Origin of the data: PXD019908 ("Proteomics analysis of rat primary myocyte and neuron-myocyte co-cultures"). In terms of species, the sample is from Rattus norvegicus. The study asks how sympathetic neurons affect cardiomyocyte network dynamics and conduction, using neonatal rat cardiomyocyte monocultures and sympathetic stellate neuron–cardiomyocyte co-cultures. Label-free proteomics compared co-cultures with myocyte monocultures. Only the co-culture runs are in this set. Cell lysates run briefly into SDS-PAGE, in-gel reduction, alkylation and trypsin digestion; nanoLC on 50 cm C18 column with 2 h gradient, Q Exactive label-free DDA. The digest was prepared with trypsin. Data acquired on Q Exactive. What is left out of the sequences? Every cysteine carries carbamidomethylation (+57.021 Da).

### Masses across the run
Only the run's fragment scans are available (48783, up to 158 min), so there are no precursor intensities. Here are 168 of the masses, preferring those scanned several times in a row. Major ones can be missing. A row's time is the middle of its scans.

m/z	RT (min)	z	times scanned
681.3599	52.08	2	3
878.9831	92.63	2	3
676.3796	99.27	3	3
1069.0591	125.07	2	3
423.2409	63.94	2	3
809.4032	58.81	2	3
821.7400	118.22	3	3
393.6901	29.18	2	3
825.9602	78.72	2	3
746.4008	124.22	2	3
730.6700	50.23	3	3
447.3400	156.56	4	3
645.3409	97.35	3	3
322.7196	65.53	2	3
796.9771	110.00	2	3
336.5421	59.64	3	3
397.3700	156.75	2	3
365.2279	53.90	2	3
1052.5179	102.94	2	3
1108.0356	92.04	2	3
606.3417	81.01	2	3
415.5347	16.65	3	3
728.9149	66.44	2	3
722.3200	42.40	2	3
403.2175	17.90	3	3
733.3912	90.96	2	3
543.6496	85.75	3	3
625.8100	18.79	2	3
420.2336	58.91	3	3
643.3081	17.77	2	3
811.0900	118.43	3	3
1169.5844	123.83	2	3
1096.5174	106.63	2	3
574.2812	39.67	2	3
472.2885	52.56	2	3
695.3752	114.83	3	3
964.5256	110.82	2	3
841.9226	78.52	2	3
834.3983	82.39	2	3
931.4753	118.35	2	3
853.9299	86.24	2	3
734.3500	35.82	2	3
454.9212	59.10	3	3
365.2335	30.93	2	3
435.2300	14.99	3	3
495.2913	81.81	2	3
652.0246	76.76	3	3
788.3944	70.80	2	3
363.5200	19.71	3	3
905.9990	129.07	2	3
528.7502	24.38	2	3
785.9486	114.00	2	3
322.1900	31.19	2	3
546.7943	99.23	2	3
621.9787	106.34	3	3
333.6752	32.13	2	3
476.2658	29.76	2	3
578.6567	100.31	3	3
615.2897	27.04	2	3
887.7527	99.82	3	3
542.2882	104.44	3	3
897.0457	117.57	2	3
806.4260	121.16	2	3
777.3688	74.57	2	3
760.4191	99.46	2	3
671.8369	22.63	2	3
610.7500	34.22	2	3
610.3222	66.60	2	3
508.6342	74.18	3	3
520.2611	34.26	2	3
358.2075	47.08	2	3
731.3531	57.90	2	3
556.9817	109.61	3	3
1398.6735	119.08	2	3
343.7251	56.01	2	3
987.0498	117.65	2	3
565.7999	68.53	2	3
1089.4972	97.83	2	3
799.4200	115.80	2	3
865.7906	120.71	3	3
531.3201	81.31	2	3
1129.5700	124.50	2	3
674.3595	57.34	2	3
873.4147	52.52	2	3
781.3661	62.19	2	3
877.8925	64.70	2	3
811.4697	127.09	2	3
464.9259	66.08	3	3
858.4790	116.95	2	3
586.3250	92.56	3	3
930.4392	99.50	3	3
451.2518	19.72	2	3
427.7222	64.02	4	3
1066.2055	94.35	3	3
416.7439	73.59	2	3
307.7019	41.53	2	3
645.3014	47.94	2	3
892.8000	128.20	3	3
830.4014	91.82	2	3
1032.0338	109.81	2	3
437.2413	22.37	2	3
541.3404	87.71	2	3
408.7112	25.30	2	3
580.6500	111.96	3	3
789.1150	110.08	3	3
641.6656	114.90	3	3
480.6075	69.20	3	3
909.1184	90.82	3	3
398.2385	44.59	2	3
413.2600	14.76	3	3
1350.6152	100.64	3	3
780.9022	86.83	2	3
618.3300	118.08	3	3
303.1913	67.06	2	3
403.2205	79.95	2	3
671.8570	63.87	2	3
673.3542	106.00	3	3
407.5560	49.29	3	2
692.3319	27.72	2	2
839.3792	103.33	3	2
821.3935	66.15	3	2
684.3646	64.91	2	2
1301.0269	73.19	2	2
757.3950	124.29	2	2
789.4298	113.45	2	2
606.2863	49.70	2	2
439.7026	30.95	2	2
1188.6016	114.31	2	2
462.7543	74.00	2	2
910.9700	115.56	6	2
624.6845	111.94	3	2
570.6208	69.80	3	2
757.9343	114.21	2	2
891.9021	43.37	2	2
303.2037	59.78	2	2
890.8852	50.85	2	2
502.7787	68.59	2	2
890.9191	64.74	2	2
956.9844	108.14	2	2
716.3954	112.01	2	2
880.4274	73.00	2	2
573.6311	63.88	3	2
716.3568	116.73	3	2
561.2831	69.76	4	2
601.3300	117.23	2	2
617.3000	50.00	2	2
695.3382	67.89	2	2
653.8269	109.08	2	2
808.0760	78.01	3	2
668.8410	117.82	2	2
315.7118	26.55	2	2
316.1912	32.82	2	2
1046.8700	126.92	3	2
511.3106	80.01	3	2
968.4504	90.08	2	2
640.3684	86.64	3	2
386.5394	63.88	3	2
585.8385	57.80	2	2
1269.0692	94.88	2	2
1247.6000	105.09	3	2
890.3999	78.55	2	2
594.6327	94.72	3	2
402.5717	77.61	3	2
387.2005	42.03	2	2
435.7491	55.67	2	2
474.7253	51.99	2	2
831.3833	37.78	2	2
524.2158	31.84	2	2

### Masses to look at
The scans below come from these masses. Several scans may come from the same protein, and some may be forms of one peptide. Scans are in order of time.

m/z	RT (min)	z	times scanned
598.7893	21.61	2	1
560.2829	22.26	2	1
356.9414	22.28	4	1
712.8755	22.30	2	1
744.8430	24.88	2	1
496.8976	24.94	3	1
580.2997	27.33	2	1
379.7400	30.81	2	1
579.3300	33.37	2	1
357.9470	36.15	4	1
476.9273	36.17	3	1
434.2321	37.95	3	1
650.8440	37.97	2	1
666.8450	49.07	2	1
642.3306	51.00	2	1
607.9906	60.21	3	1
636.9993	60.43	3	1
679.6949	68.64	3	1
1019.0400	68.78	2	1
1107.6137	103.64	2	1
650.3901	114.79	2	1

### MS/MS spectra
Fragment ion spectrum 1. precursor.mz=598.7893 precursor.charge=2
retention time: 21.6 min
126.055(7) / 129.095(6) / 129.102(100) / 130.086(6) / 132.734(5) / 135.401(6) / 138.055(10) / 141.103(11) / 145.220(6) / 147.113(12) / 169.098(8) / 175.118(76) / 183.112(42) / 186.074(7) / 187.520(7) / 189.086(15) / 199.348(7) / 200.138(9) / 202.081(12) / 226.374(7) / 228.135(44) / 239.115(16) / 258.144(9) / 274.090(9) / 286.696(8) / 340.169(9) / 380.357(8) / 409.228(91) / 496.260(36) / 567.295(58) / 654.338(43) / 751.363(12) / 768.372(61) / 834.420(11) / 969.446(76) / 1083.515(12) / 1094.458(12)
Best hit: LNSNNSASPHR
Estimated probability: 99%
Protein: E3 SUMO-protein ligase RanBP2 (Ranbp2, A0A8I5YC36)
Fragment matches: [(409.228, "y3"), (175.118, "y1"), (969.446, "y9"), (768.372, "y7"), (567.295, "y5"), (228.135, "b2"), (654.338, "y6"), (496.260, "y4"), (202.081, "int NS"), (200.138, "a2")]

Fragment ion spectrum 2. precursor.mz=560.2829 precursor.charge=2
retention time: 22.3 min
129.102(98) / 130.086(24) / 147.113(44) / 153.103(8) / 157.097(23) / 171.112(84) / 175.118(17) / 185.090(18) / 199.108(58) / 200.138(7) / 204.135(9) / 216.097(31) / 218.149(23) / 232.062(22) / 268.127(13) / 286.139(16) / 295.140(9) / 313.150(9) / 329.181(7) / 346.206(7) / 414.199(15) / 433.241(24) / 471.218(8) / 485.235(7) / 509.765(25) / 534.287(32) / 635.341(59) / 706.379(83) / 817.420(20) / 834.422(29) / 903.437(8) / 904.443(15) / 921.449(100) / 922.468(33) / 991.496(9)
Best hit: TPSQATTSQAK
Estimated probability: 99%
Protein: Leukocyte receptor cluster member 4 (Mboat7, B5DFK0)
Fragment matches: [(921.449, "y9"), (129.102, "y1-H2O"), (171.112, "a2"), (706.379, "y7"), (635.341, "y6"), (199.108, "b2"), (147.113, "y1"), (534.287, "y5"), (216.097, "int SQ"), (834.422, "y8"), (509.765, "y10 2+"), (130.086, "y1-NH3"), (433.241, "y4"), (218.149, "y2"), (157.097, "int PS-CO"), (817.420, "y8-NH3"), (185.090, "int PS"), (286.139, "b3"), (904.443, "y9-NH3"), (414.199, "b4"), (268.127, "b3-H2O"), (313.150, "int PSQ"), (295.140, "int PSQ-H2O"), (903.437, "y9-H2O"), (200.138, "y2-H2O"), (346.206, "y3"), (329.181, "y3-NH3"), (485.235, "b5")]

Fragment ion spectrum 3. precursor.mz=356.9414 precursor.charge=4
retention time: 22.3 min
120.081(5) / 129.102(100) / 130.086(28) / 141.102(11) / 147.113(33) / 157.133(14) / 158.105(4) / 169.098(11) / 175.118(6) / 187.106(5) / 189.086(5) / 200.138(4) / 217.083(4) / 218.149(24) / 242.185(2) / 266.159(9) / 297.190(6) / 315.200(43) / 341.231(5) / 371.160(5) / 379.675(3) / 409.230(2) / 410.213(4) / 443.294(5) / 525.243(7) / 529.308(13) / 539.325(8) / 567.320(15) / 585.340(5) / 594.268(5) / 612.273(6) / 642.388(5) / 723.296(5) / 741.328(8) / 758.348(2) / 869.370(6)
Best hit: HKGSDSEQLKPAK
Estimated probability: 99%
Protein: Electron transfer flavoprotein-ubiquinone oxidoreductase, mitochondrial (Etfdh, Q6UPE1)
Fragment matches: [(129.102, "y1-H2O"), (315.200, "y3"), (147.113, "y1"), (130.086, "y1-NH3"), (218.149, "y2"), (169.098, "int PA"), (141.102, "int PA-CO"), (266.159, "b2"), (525.243, "b5"), (612.273, "b6"), (297.190, "y3-H2O"), (869.370, "b8"), (723.296, "b7-H2O"), (443.294, "y4"), (189.086, "int SE-CO"), (594.268, "b6-H2O"), (371.160, "b7 2+"), (217.083, "int SE"), (410.213, "b4"), (200.138, "y2-H2O"), (158.105, "y3 2+"), (242.185, "int LK")]

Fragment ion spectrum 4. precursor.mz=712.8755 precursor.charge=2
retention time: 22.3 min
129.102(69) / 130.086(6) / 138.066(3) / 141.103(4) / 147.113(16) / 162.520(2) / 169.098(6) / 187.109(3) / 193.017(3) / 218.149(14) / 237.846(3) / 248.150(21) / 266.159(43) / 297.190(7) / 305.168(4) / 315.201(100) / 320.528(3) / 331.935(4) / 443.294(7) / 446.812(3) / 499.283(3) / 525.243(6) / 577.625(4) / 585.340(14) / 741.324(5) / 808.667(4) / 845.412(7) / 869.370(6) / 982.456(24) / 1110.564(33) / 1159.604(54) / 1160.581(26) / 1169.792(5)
Same neutral mass as scan 3, at another charge and at about the same time. Recurring here: that scan's b2, b5, b8, y1, y2, y3 and y4.
Best hit: HKGSDSEQLKPAK
Estimated probability: 99%
Protein: Electron transfer flavoprotein-ubiquinone oxidoreductase, mitochondrial (Etfdh, Q6UPE1)
Fragment matches: [(315.201, "y3"), (129.102, "y1-H2O"), (1159.604, "y11"), (266.159, "b2"), (1110.564, "b10"), (982.456, "b9"), (248.150, "b2-H2O"), (147.113, "y1"), (218.149, "y2"), (443.294, "y4"), (297.190, "y3-H2O"), (525.243, "b5"), (130.086, "y1-NH3"), (869.370, "b8"), (169.098, "int PA"), (741.324, "b7"), (141.103, "int PA-CO"), (305.168, "b3-H2O"), (499.283, "int EQLK")]

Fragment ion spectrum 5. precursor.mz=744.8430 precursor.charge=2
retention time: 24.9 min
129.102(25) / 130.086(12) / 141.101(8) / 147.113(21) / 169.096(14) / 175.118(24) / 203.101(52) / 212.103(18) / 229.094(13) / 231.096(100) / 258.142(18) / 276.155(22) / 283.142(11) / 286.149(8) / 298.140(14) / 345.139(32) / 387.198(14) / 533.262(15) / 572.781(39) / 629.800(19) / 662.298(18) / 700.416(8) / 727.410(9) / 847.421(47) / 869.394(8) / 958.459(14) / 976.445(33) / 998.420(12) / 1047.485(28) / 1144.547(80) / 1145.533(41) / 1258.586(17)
Best hit: TENPAEGKEQEEK
Estimated probability: 99%
Protein: Matrin-3 (Matr3, P43244)
Fragment matches: [(231.096, "b2"), (1144.547, "y10"), (203.101, "a2"), (847.421, "y7"), (572.781, "y10 2+"), (976.445, "y8"), (345.139, "b3"), (1047.485, "y9"), (129.102, "y1-H2O"), (276.155, "y2"), (147.113, "y1"), (629.800, "y11 2+"), (662.298, "y5"), (212.103, "int NP"), (258.142, "y2-H2O"), (1258.586, "y11"), (533.262, "y4"), (298.140, "int PAE"), (169.096, "int PA"), (958.459, "y8-H2O"), (130.086, "y1-NH3"), (283.142, "int NPA"), (141.101, "int PA-CO")]

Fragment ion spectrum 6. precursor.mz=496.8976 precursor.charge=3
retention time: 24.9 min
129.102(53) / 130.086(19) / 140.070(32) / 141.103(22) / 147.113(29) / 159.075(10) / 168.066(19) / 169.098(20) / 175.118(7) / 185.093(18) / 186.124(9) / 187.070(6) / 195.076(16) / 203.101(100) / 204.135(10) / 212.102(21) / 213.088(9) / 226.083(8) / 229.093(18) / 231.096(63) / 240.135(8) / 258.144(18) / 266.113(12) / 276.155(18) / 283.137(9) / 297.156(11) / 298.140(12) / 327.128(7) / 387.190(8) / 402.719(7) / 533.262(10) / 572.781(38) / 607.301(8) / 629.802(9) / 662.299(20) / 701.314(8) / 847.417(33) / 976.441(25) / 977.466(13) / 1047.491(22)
Same neutral mass as scan 5, at another charge and at about the same time. The peaks in common include scan 5's y2, y4, y5, y7, y8, y9, y10 2+ and y11 2+.
Best hit: TENPAEGKEQEEK
Estimated probability: 99%
Protein: Matrin-3 (Matr3, P43244)
Fragment matches: [(203.101, "y3 2+"), (231.096, "b2"), (129.102, "y1-H2O"), (572.781, "y10 2+"), (847.417, "y7"), (147.113, "y1"), (976.441, "y8"), (1047.491, "y9"), (141.103, "int PA-CO"), (212.102, "int NP"), (169.098, "int PA"), (662.299, "y5"), (130.086, "y1-NH3"), (258.144, "y2-H2O"), (276.155, "y2"), (298.140, "int PAE"), (159.075, "int EG-CO"), (533.262, "y4"), (629.802, "y11 2+"), (186.124, "int GK"), (213.088, "b2-H2O"), (283.137, "int NPA"), (387.190, "y3-H2O"), (327.128, "b3-H2O"), (187.070, "int EG")]

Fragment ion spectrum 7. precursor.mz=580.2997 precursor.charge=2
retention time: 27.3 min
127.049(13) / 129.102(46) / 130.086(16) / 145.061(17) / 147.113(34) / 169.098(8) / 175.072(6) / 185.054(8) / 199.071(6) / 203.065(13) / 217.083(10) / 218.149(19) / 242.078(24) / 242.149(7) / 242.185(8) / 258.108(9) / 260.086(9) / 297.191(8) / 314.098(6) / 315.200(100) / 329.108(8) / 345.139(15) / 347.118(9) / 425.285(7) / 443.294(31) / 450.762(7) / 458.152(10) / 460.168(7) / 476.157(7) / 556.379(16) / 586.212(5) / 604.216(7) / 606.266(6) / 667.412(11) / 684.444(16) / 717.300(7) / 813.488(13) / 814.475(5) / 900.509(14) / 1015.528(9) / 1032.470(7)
Compared with scan 4, the neutral mass is about 265.15 Da lighter. Shared peaks include scan 4's y1, y2, y3 and y4. Shifted by that mass: that scan's b5 to 260.086 (b3 here), b8 to 604.216 (b6 here), b9 to 717.300 (b7 here).
Best hit: GSDSEQLKPAK
Estimated probability: 99%
Protein: Electron transfer flavoprotein-ubiquinone oxidoreductase, mitochondrial (Etfdh, Q6UPE1)
Fragment matches: [(315.200, "y3"), (129.102, "y1-H2O"), (147.113, "y1"), (443.294, "y4"), (242.078, "b3-H2O"), (218.149, "y2"), (145.061, "b2"), (130.086, "y1-NH3"), (684.444, "y6"), (556.379, "y5"), (345.139, "int SEQ"), (900.509, "y8"), (203.065, "int SD"), (127.049, "b2-H2O"), (813.488, "y7"), (667.412, "y6-NH3"), (458.152, "b5-H2O"), (217.083, "int SE"), (258.108, "int EQ"), (1015.528, "y9"), (260.086, "b3"), (347.118, "b4"), (329.108, "b4-H2O"), (242.185, "int LK"), (169.098, "int PA"), (185.054, "int SD-H2O"), (297.191, "y3-H2O"), (450.762, "y8 2+"), (476.157, "b5"), (425.285, "y4-H2O"), (604.216, "b6"), (242.149, "int QL"), (460.168, "int DSEQ"), (717.300, "b7"), (175.072, "int SD-CO"), (199.071, "int SE-H2O"), (586.212, "b6-H2O")]

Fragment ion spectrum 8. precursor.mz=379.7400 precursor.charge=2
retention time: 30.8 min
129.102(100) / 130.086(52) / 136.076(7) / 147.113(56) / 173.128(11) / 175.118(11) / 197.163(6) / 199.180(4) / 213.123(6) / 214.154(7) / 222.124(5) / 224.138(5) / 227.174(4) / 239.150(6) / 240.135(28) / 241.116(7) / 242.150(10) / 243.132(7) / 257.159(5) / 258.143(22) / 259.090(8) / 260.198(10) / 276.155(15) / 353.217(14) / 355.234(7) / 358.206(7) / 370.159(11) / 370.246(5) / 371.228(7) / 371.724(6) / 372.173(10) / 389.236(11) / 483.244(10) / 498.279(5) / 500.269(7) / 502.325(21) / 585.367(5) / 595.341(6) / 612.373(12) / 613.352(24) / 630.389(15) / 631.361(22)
Best hit: KAAVELK
Estimated probability: 95%
Protein: Meiosis regulator and mRNA stability factor 1 (Marf1, Q8VIG2)
Fragment matches: [(129.102, "y1-H2O"), (147.113, "y1"), (130.086, "y1-NH3"), (613.352, "y6-NH3"), (630.389, "y6"), (353.217, "b4-NH3"), (612.373, "b6"), (389.236, "y3"), (242.150, "int AAV"), (260.198, "y2"), (371.228, "p-NH3 2+"), (595.341, "b6-NH3"), (370.246, "b4")]

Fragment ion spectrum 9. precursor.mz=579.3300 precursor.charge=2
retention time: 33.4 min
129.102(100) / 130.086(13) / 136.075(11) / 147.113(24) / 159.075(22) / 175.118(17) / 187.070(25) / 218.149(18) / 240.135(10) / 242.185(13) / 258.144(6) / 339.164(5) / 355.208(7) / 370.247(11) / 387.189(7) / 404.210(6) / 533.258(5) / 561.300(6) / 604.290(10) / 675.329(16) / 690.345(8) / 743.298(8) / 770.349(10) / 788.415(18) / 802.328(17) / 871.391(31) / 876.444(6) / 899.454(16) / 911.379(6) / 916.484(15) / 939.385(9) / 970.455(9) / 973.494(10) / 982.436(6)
Best hit: LKQLAAEQEK
Estimated probability: 99%
Protein: Electron transfer flavoprotein-ubiquinone oxidoreductase, mitochondrial (Etfdh, Q6UPE1)
Fragment matches: [(129.102, "y1-H2O"), (147.113, "y1"), (788.415, "y7"), (899.454, "y8-NH3"), (675.329, "y6"), (916.484, "y8"), (242.185, "b2"), (130.086, "y1-NH3"), (370.247, "b3"), (604.290, "y5"), (387.189, "y3-NH3"), (258.144, "y2-H2O"), (404.210, "y3"), (533.258, "y4")]

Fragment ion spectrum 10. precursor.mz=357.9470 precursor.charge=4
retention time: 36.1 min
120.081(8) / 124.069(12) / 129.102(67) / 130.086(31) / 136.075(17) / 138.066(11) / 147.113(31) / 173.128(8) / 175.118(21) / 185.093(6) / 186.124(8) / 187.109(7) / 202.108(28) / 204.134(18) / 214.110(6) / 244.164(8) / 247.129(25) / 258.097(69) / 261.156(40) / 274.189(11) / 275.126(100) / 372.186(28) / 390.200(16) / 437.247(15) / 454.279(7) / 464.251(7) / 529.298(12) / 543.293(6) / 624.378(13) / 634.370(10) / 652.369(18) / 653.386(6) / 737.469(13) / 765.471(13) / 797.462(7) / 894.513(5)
Best hit: HHPSIRPTLEGGK
Estimated probability: 99%
Protein: Electron transfer flavoprotein-ubiquinone oxidoreductase, mitochondrial (Etfdh, Q6UPE1)
Fragment matches: [(275.126, "b2"), (129.102, "y1-H2O"), (261.156, "y3"), (130.086, "y1-NH3"), (147.113, "y1"), (372.186, "y4-H2O"), (247.129, "a2"), (204.134, "y2"), (390.200, "y4"), (529.298, "y10 2+"), (138.066, "b2 2+"), (186.124, "y2-H2O"), (187.109, "y2-NH3"), (454.279, "int PSIR"), (185.093, "int PS")]

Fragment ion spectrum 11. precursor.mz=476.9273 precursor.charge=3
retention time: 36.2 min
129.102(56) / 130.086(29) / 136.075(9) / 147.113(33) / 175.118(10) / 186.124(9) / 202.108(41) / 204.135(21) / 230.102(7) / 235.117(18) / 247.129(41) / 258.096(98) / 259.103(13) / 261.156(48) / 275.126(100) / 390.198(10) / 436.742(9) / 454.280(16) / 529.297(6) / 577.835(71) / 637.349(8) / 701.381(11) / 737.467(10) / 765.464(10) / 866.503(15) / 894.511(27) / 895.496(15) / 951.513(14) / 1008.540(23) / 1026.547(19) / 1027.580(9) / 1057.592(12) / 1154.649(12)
Same neutral mass as scan 10, in a different charge state and at about the same time. The peaks in common include scan 10's b2, y1, y2, y3, y4 and y10 2+.
Best hit: HHPSIRPTLEGGK
Estimated probability: 99%
Protein: Electron transfer flavoprotein-ubiquinone oxidoreductase, mitochondrial (Etfdh, Q6UPE1)
Fragment matches: [(275.126, "b2"), (577.835, "y11 2+"), (129.102, "y1-H2O"), (261.156, "y3"), (247.129, "a2"), (147.113, "y1"), (130.086, "y1-NH3"), (204.135, "y2"), (235.117, "int HP"), (454.280, "int PSIR"), (1057.592, "y10"), (1154.649, "y11"), (701.381, "y7"), (390.198, "y4"), (186.124, "y2-H2O"), (637.349, "y12-H2O 2+"), (529.297, "y10 2+")]

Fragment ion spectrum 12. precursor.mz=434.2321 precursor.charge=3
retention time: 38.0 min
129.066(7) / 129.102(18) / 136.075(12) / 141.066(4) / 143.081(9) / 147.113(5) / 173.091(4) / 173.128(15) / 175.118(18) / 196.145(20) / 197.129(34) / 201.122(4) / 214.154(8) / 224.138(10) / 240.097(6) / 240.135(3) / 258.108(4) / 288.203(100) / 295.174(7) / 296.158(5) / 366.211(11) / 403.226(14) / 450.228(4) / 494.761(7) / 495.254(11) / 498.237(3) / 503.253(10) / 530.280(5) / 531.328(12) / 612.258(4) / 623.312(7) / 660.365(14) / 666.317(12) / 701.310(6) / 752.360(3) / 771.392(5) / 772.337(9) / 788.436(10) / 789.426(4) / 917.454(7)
Best hit: QLAAEQEKDIR
Estimated probability: 99%
Protein: Electron transfer flavoprotein-ubiquinone oxidoreductase, mitochondrial (Etfdh, Q6UPE1)
Fragment matches: [(288.203, "y2"), (175.118, "y1"), (403.226, "y3"), (660.365, "y5"), (531.328, "y4"), (495.254, "b5-H2O"), (366.211, "b4-H2O"), (788.436, "y6"), (224.138, "b2-H2O"), (143.081, "int AA"), (214.154, "a2"), (623.312, "b6-H2O"), (295.174, "b3-H2O"), (917.454, "y7"), (494.761, "y8 2+"), (240.097, "int EQ-H2O"), (530.280, "y9 2+"), (771.392, "y6-NH3"), (296.158, "b3-NH3"), (258.108, "int EQ"), (450.228, "y7-H2O 2+"), (752.360, "b7-H2O"), (498.237, "b9-H2O 2+")]

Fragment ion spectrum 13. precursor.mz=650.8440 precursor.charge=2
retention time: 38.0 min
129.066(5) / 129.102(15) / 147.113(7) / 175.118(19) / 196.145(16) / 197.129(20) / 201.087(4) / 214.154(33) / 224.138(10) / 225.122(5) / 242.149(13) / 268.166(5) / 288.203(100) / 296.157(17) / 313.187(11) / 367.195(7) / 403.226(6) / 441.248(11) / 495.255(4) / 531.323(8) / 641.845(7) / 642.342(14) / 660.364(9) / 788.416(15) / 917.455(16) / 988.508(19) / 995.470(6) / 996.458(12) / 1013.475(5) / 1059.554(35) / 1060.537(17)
Same neutral mass as scan 12, at another charge and at about the same time. Recurring here: scan 12's y1, y2, y3, y4, y5 and y7.
Best hit: QLAAEQEKDIR
Estimated probability: 99%
Protein: Electron transfer flavoprotein-ubiquinone oxidoreductase, mitochondrial (Etfdh, Q6UPE1)
Fragment matches: [(288.203, "y2"), (1059.554, "y9"), (214.154, "a2"), (175.118, "y1"), (988.508, "y8"), (296.157, "b3-NH3"), (917.455, "y7"), (788.416, "y6"), (642.342, "p-NH3 2+"), (242.149, "b2"), (996.458, "b9-NH3"), (313.187, "b3"), (224.138, "b2-H2O"), (660.364, "y5"), (531.323, "y4"), (367.195, "b4-NH3"), (641.845, "p-H2O 2+"), (995.470, "b9-H2O"), (403.226, "y3"), (225.122, "b2-NH3"), (1013.475, "b9"), (201.087, "int AE"), (495.255, "b5-H2O")]

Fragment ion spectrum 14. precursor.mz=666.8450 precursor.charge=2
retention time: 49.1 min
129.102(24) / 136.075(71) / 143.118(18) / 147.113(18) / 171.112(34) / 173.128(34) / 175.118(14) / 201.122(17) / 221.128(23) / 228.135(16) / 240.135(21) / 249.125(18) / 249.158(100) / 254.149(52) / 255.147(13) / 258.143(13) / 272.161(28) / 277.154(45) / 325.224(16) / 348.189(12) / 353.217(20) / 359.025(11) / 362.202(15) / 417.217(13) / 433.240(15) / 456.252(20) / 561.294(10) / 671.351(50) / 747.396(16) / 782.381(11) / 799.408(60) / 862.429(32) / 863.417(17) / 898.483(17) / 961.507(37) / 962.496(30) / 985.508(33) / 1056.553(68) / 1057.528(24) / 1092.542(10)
Best hit: YIASVQGSAPSPR
Estimated probability: 99%
Protein: E3 SUMO-protein ligase RanBP2 (Ranbp2, A0A8I5YC36)
Fragment matches: [(249.158, "a2"), (136.075, "imm Y"), (1056.553, "y11"), (799.408, "y8"), (254.149, "int IAS-H2O"), (671.351, "y7"), (277.154, "b2"), (985.508, "y10"), (272.161, "int IAS"), (240.135, "int ASV-H2O"), (456.252, "y4"), (898.483, "y9"), (228.135, "int VQ"), (175.118, "y1"), (417.217, "b4-H2O"), (255.147, "y2-NH3"), (258.143, "int ASV"), (348.189, "b3"), (782.381, "y8-NH3")]

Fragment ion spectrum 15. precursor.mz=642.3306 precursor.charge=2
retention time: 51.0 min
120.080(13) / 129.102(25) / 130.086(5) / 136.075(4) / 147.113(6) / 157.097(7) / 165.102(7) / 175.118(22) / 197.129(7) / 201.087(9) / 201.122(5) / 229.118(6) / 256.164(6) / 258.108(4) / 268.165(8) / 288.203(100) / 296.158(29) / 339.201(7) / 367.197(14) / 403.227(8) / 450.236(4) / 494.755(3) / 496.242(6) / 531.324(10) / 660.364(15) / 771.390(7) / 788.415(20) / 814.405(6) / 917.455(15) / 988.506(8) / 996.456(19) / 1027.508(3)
Against scan 13, this peptide measures about 17.03 Da lighter. The peaks in common include that scan's y1, y2, y3, y4, y5, y6, y7 and y8. Moved by the same mass: scan 13's b3 to 296.158, b9 to 996.456.
Best hit: (-17.03)-QLAAEQEKDIR
Estimated probability: 99%
Protein: Electron transfer flavoprotein-ubiquinone oxidoreductase, mitochondrial (Etfdh, Q6UPE1)
Fragment matches: [(288.203, "y2"), (296.158, "b3"), (175.118, "y1"), (788.415, "y6"), (996.456, "b9"), (917.455, "y7"), (660.364, "y5"), (367.197, "b4"), (531.324, "y4"), (201.087, "int AE"), (268.165, "a3"), (403.227, "y3"), (988.506, "y8"), (197.129, "a2"), (771.390, "y6-NH3"), (339.201, "a4"), (496.242, "b5"), (229.118, "int DI"), (256.164, "int LAA"), (201.122, "int DI-CO"), (258.108, "int EQ"), (450.236, "y7-H2O 2+"), (494.755, "y8 2+")]

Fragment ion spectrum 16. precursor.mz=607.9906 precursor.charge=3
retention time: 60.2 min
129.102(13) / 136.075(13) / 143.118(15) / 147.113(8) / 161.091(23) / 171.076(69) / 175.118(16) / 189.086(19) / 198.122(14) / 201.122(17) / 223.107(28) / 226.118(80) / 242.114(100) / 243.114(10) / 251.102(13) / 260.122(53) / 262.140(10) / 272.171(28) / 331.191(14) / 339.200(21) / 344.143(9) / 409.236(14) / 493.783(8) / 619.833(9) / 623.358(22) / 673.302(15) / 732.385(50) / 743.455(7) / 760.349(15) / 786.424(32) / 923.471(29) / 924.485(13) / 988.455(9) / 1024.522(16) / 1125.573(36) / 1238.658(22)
Best hit: TSAVPQITTHYTIHPR
Estimated probability: 99%
Protein: Electron transfer flavoprotein-ubiquinone oxidoreductase, mitochondrial (Etfdh, Q6UPE1)
Fragment matches: [(242.114, "b3-H2O"), (226.118, "int PQ"), (171.076, "b2-H2O"), (260.122, "b3"), (732.385, "y12 2+"), (1125.573, "y9"), (786.424, "y6"), (923.471, "y7"), (272.171, "y2"), (161.091, "a2"), (1238.658, "y10"), (623.358, "y5"), (339.200, "int PQI"), (189.086, "b2"), (1024.522, "y8"), (175.118, "y1"), (198.122, "int PQ-CO"), (136.075, "imm Y"), (619.833, "y10 2+")]

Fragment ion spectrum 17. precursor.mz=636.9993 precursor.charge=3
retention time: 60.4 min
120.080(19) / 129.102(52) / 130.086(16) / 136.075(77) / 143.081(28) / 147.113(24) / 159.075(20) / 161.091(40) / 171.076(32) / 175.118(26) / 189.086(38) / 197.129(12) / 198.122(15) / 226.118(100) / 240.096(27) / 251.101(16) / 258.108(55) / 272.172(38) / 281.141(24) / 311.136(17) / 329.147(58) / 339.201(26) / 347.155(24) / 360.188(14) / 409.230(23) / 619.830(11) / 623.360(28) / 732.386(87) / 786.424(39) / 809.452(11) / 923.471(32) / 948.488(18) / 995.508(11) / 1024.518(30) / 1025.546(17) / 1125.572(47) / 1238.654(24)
Relative to scan 16, the neutral mass is about 87.03 Da heavier. The peaks in common include that scan's y5, y6, y7, y8, y9, y10, y10 2+ and y12 2+. Moved by the same mass: that scan's b3 to 347.155 (b4 here).
Best hit: STSAVPQITTHYTIHPR
Estimated probability: 99%
Protein: Electron transfer flavoprotein-ubiquinone oxidoreductase, mitochondrial (Etfdh, Q6UPE1)
Fragment matches: [(226.118, "int PQ"), (732.386, "y12 2+"), (136.075, "imm Y"), (329.147, "b4-H2O"), (258.108, "b3-H2O"), (1125.572, "y9"), (161.091, "a2"), (786.424, "y6"), (189.086, "b2"), (272.172, "y2"), (923.471, "y7"), (171.076, "b2-H2O"), (1024.518, "y8"), (623.360, "y5"), (175.118, "y1"), (339.201, "int PQI"), (347.155, "b4"), (1238.654, "y10"), (409.230, "y3"), (159.075, "int SA"), (198.122, "int PQ-CO"), (197.129, "int VP"), (619.830, "y10 2+")]

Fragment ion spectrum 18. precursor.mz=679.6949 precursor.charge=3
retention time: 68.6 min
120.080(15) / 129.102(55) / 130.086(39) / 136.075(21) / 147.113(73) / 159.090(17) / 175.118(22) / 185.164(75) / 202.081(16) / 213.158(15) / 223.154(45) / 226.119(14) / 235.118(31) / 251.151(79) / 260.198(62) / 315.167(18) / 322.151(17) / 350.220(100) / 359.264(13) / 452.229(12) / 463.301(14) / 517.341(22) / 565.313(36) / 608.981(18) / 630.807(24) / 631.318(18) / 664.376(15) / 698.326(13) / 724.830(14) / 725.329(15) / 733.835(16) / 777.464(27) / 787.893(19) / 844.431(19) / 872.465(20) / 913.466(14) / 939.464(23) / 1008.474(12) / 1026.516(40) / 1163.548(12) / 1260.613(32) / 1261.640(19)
Best hit: VIHLSNLPHSGYSDSAVLK
Estimated probability: 99%
Protein: Matrin-3 (Matr3, P43244)
Fragment matches: [(350.220, "b3"), (251.151, "int IH"), (185.164, "a2"), (147.113, "y1"), (260.198, "y2"), (129.102, "y1-H2O"), (223.154, "int IH-CO"), (1026.516, "y10"), (130.086, "y1-NH3"), (1260.613, "y12"), (235.118, "int PH"), (777.464, "b7"), (630.807, "y12 2+"), (939.464, "y9"), (517.341, "y5"), (136.075, "imm Y"), (844.431, "y16 2+"), (787.893, "y15 2+"), (315.167, "int LSN"), (608.981, "y17 3+"), (322.151, "int PHS"), (202.081, "int SN"), (664.376, "b6"), (213.158, "b2"), (463.301, "b4"), (359.264, "y3"), (1163.548, "y11")]

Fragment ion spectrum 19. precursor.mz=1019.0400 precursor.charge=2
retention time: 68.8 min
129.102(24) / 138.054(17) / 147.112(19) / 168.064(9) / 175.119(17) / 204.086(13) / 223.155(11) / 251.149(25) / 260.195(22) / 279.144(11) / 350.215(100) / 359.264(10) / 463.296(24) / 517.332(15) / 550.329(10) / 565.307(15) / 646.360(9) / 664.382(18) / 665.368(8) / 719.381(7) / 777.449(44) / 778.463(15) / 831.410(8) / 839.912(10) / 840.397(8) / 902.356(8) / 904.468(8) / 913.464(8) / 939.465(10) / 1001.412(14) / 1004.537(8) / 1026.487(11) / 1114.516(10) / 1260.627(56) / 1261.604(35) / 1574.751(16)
The same neutral mass as scan 18, in a different charge state and at about the same time. Recurring here: that scan's b6, b7, y1, y2, y3, y5, y9 and y12.
Best hit: VIHLSNLPHSGYSDSAVLK
Estimated probability: 99%
Protein: Matrin-3 (Matr3, P43244)
Fragment matches: [(350.215, "b3"), (1260.627, "y12"), (777.449, "b7"), (251.149, "int IH"), (463.296, "b4"), (129.102, "y1-H2O"), (260.195, "y2"), (147.112, "y1"), (664.382, "b6"), (1574.751, "y15"), (517.332, "y5"), (1026.487, "y10"), (223.155, "int IH-CO"), (550.329, "b5"), (359.264, "y3"), (839.912, "b16 2+"), (939.465, "y9"), (646.360, "b6-H2O"), (904.468, "y17-NH3 2+"), (831.410, "b16-NH3 2+"), (719.381, "y7")]

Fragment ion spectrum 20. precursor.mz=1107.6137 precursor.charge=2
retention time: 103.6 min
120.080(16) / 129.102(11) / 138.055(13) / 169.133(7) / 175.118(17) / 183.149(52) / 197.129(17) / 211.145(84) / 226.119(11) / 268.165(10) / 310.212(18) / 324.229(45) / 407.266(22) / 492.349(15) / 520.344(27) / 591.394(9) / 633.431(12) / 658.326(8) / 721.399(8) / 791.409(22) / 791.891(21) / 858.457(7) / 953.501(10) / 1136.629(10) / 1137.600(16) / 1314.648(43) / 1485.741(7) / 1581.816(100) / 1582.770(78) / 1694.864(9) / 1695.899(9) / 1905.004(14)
Best hit: IPVPILPGLPMNNHGNYIVR
Estimated probability: 90%
Protein: Electron transfer flavoprotein-ubiquinone oxidoreductase, mitochondrial (Etfdh, Q6UPE1)
Fragment matches: [(1581.816, "y14"), (211.145, "b2"), (183.149, "a2"), (324.229, "int PIL"), (1314.648, "y11"), (520.344, "b5"), (407.266, "b4"), (791.409, "y14 2+"), (310.212, "b3"), (175.118, "y1"), (197.129, "int PV"), (1905.004, "y17"), (633.431, "b6"), (268.165, "int LPG"), (1694.864, "y15"), (721.399, "y6"), (169.133, "int PV-CO"), (858.457, "y7")]

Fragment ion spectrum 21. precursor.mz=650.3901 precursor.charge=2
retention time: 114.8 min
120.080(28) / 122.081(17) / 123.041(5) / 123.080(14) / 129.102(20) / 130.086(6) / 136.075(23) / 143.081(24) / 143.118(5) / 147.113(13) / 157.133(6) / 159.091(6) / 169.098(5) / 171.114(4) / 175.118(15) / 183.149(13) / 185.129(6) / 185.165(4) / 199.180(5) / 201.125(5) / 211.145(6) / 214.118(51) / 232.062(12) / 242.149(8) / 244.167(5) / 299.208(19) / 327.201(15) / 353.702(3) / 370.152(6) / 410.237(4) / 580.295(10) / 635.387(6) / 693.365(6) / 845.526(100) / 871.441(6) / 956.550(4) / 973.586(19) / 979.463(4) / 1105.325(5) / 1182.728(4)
Best hit: AAALQPLFSLIR
Estimated probability: 99%
Protein: Consortin, connexin sorting protein (Cnst, A0A8I5ZKG8)
Fragment matches: [(845.526, "y7"), (214.118, "b3"), (120.080, "imm F"), (143.081, "b2"), (973.586, "y8"), (299.208, "a4"), (175.118, "y1"), (327.201, "b4"), (183.149, "int PL-CO"), (242.149, "int LQ"), (157.133, "int AL-CO"), (185.129, "int AL"), (211.145, "int PL"), (635.387, "y5"), (201.125, "int SL"), (956.550, "y8-NH3"), (410.237, "int ALQP")]

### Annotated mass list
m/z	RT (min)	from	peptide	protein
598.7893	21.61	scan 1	LNSNNSASPHR	Ranbp2
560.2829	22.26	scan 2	TPSQATTSQAK	Mboat7
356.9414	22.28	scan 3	HKGSDSEQLKPAK	Etfdh
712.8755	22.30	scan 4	HKGSDSEQLKPAK	Etfdh
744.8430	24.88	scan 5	TENPAEGKEQEEK	Matr3
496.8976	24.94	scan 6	TENPAEGKEQEEK	Matr3
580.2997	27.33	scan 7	GSDSEQLKPAK	Etfdh
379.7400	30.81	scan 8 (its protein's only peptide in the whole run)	KAAVELK	Marf1 (rests on one peptide)
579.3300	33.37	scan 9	LKQLAAEQEK	Etfdh
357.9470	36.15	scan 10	HHPSIRPTLEGGK	Etfdh
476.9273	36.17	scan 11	HHPSIRPTLEGGK	Etfdh
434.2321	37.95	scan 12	QLAAEQEKDIR	Etfdh
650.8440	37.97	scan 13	QLAAEQEKDIR	Etfdh
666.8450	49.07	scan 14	YIASVQGSAPSPR	Ranbp2
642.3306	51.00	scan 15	(-17.03)-QLAAEQEKDIR	Etfdh
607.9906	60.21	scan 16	TSAVPQITTHYTIHPR	Etfdh
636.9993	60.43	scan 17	STSAVPQITTHYTIHPR	Etfdh
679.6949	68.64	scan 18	VIHLSNLPHSGYSDSAVLK	Matr3
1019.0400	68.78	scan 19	VIHLSNLPHSGYSDSAVLK	Matr3
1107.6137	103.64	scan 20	IPVPILPGLPMNNHGNYIVR	Etfdh
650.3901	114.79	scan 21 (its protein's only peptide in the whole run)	AAALQPLFSLIR	Cnst (rests on one peptide)

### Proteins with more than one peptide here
- Scans 1 and 14: 2 peptides of E3 SUMO-protein ligase RanBP2 (Ranbp2, A0A8I5YC36). These scans cover residues 11-23 and 830-840 of its 3114 residues.
- Scans 3, 4, 7, 9, 10, 11, 12, 13, 15, 16, 17 and 20: 8 peptides of Electron transfer flavoprotein-ubiquinone oxidoreductase, mitochondrial (Etfdh, Q6UPE1). These scans cover residues 34-50, 86-98, 155-174, 344-356 and 487-499 of its 616 residues.
- Scans 5, 6, 18 and 19: 2 peptides of Matrin-3 (Matr3, P43244). These scans cover residues 497-515 and 618-630 of its 845 residues.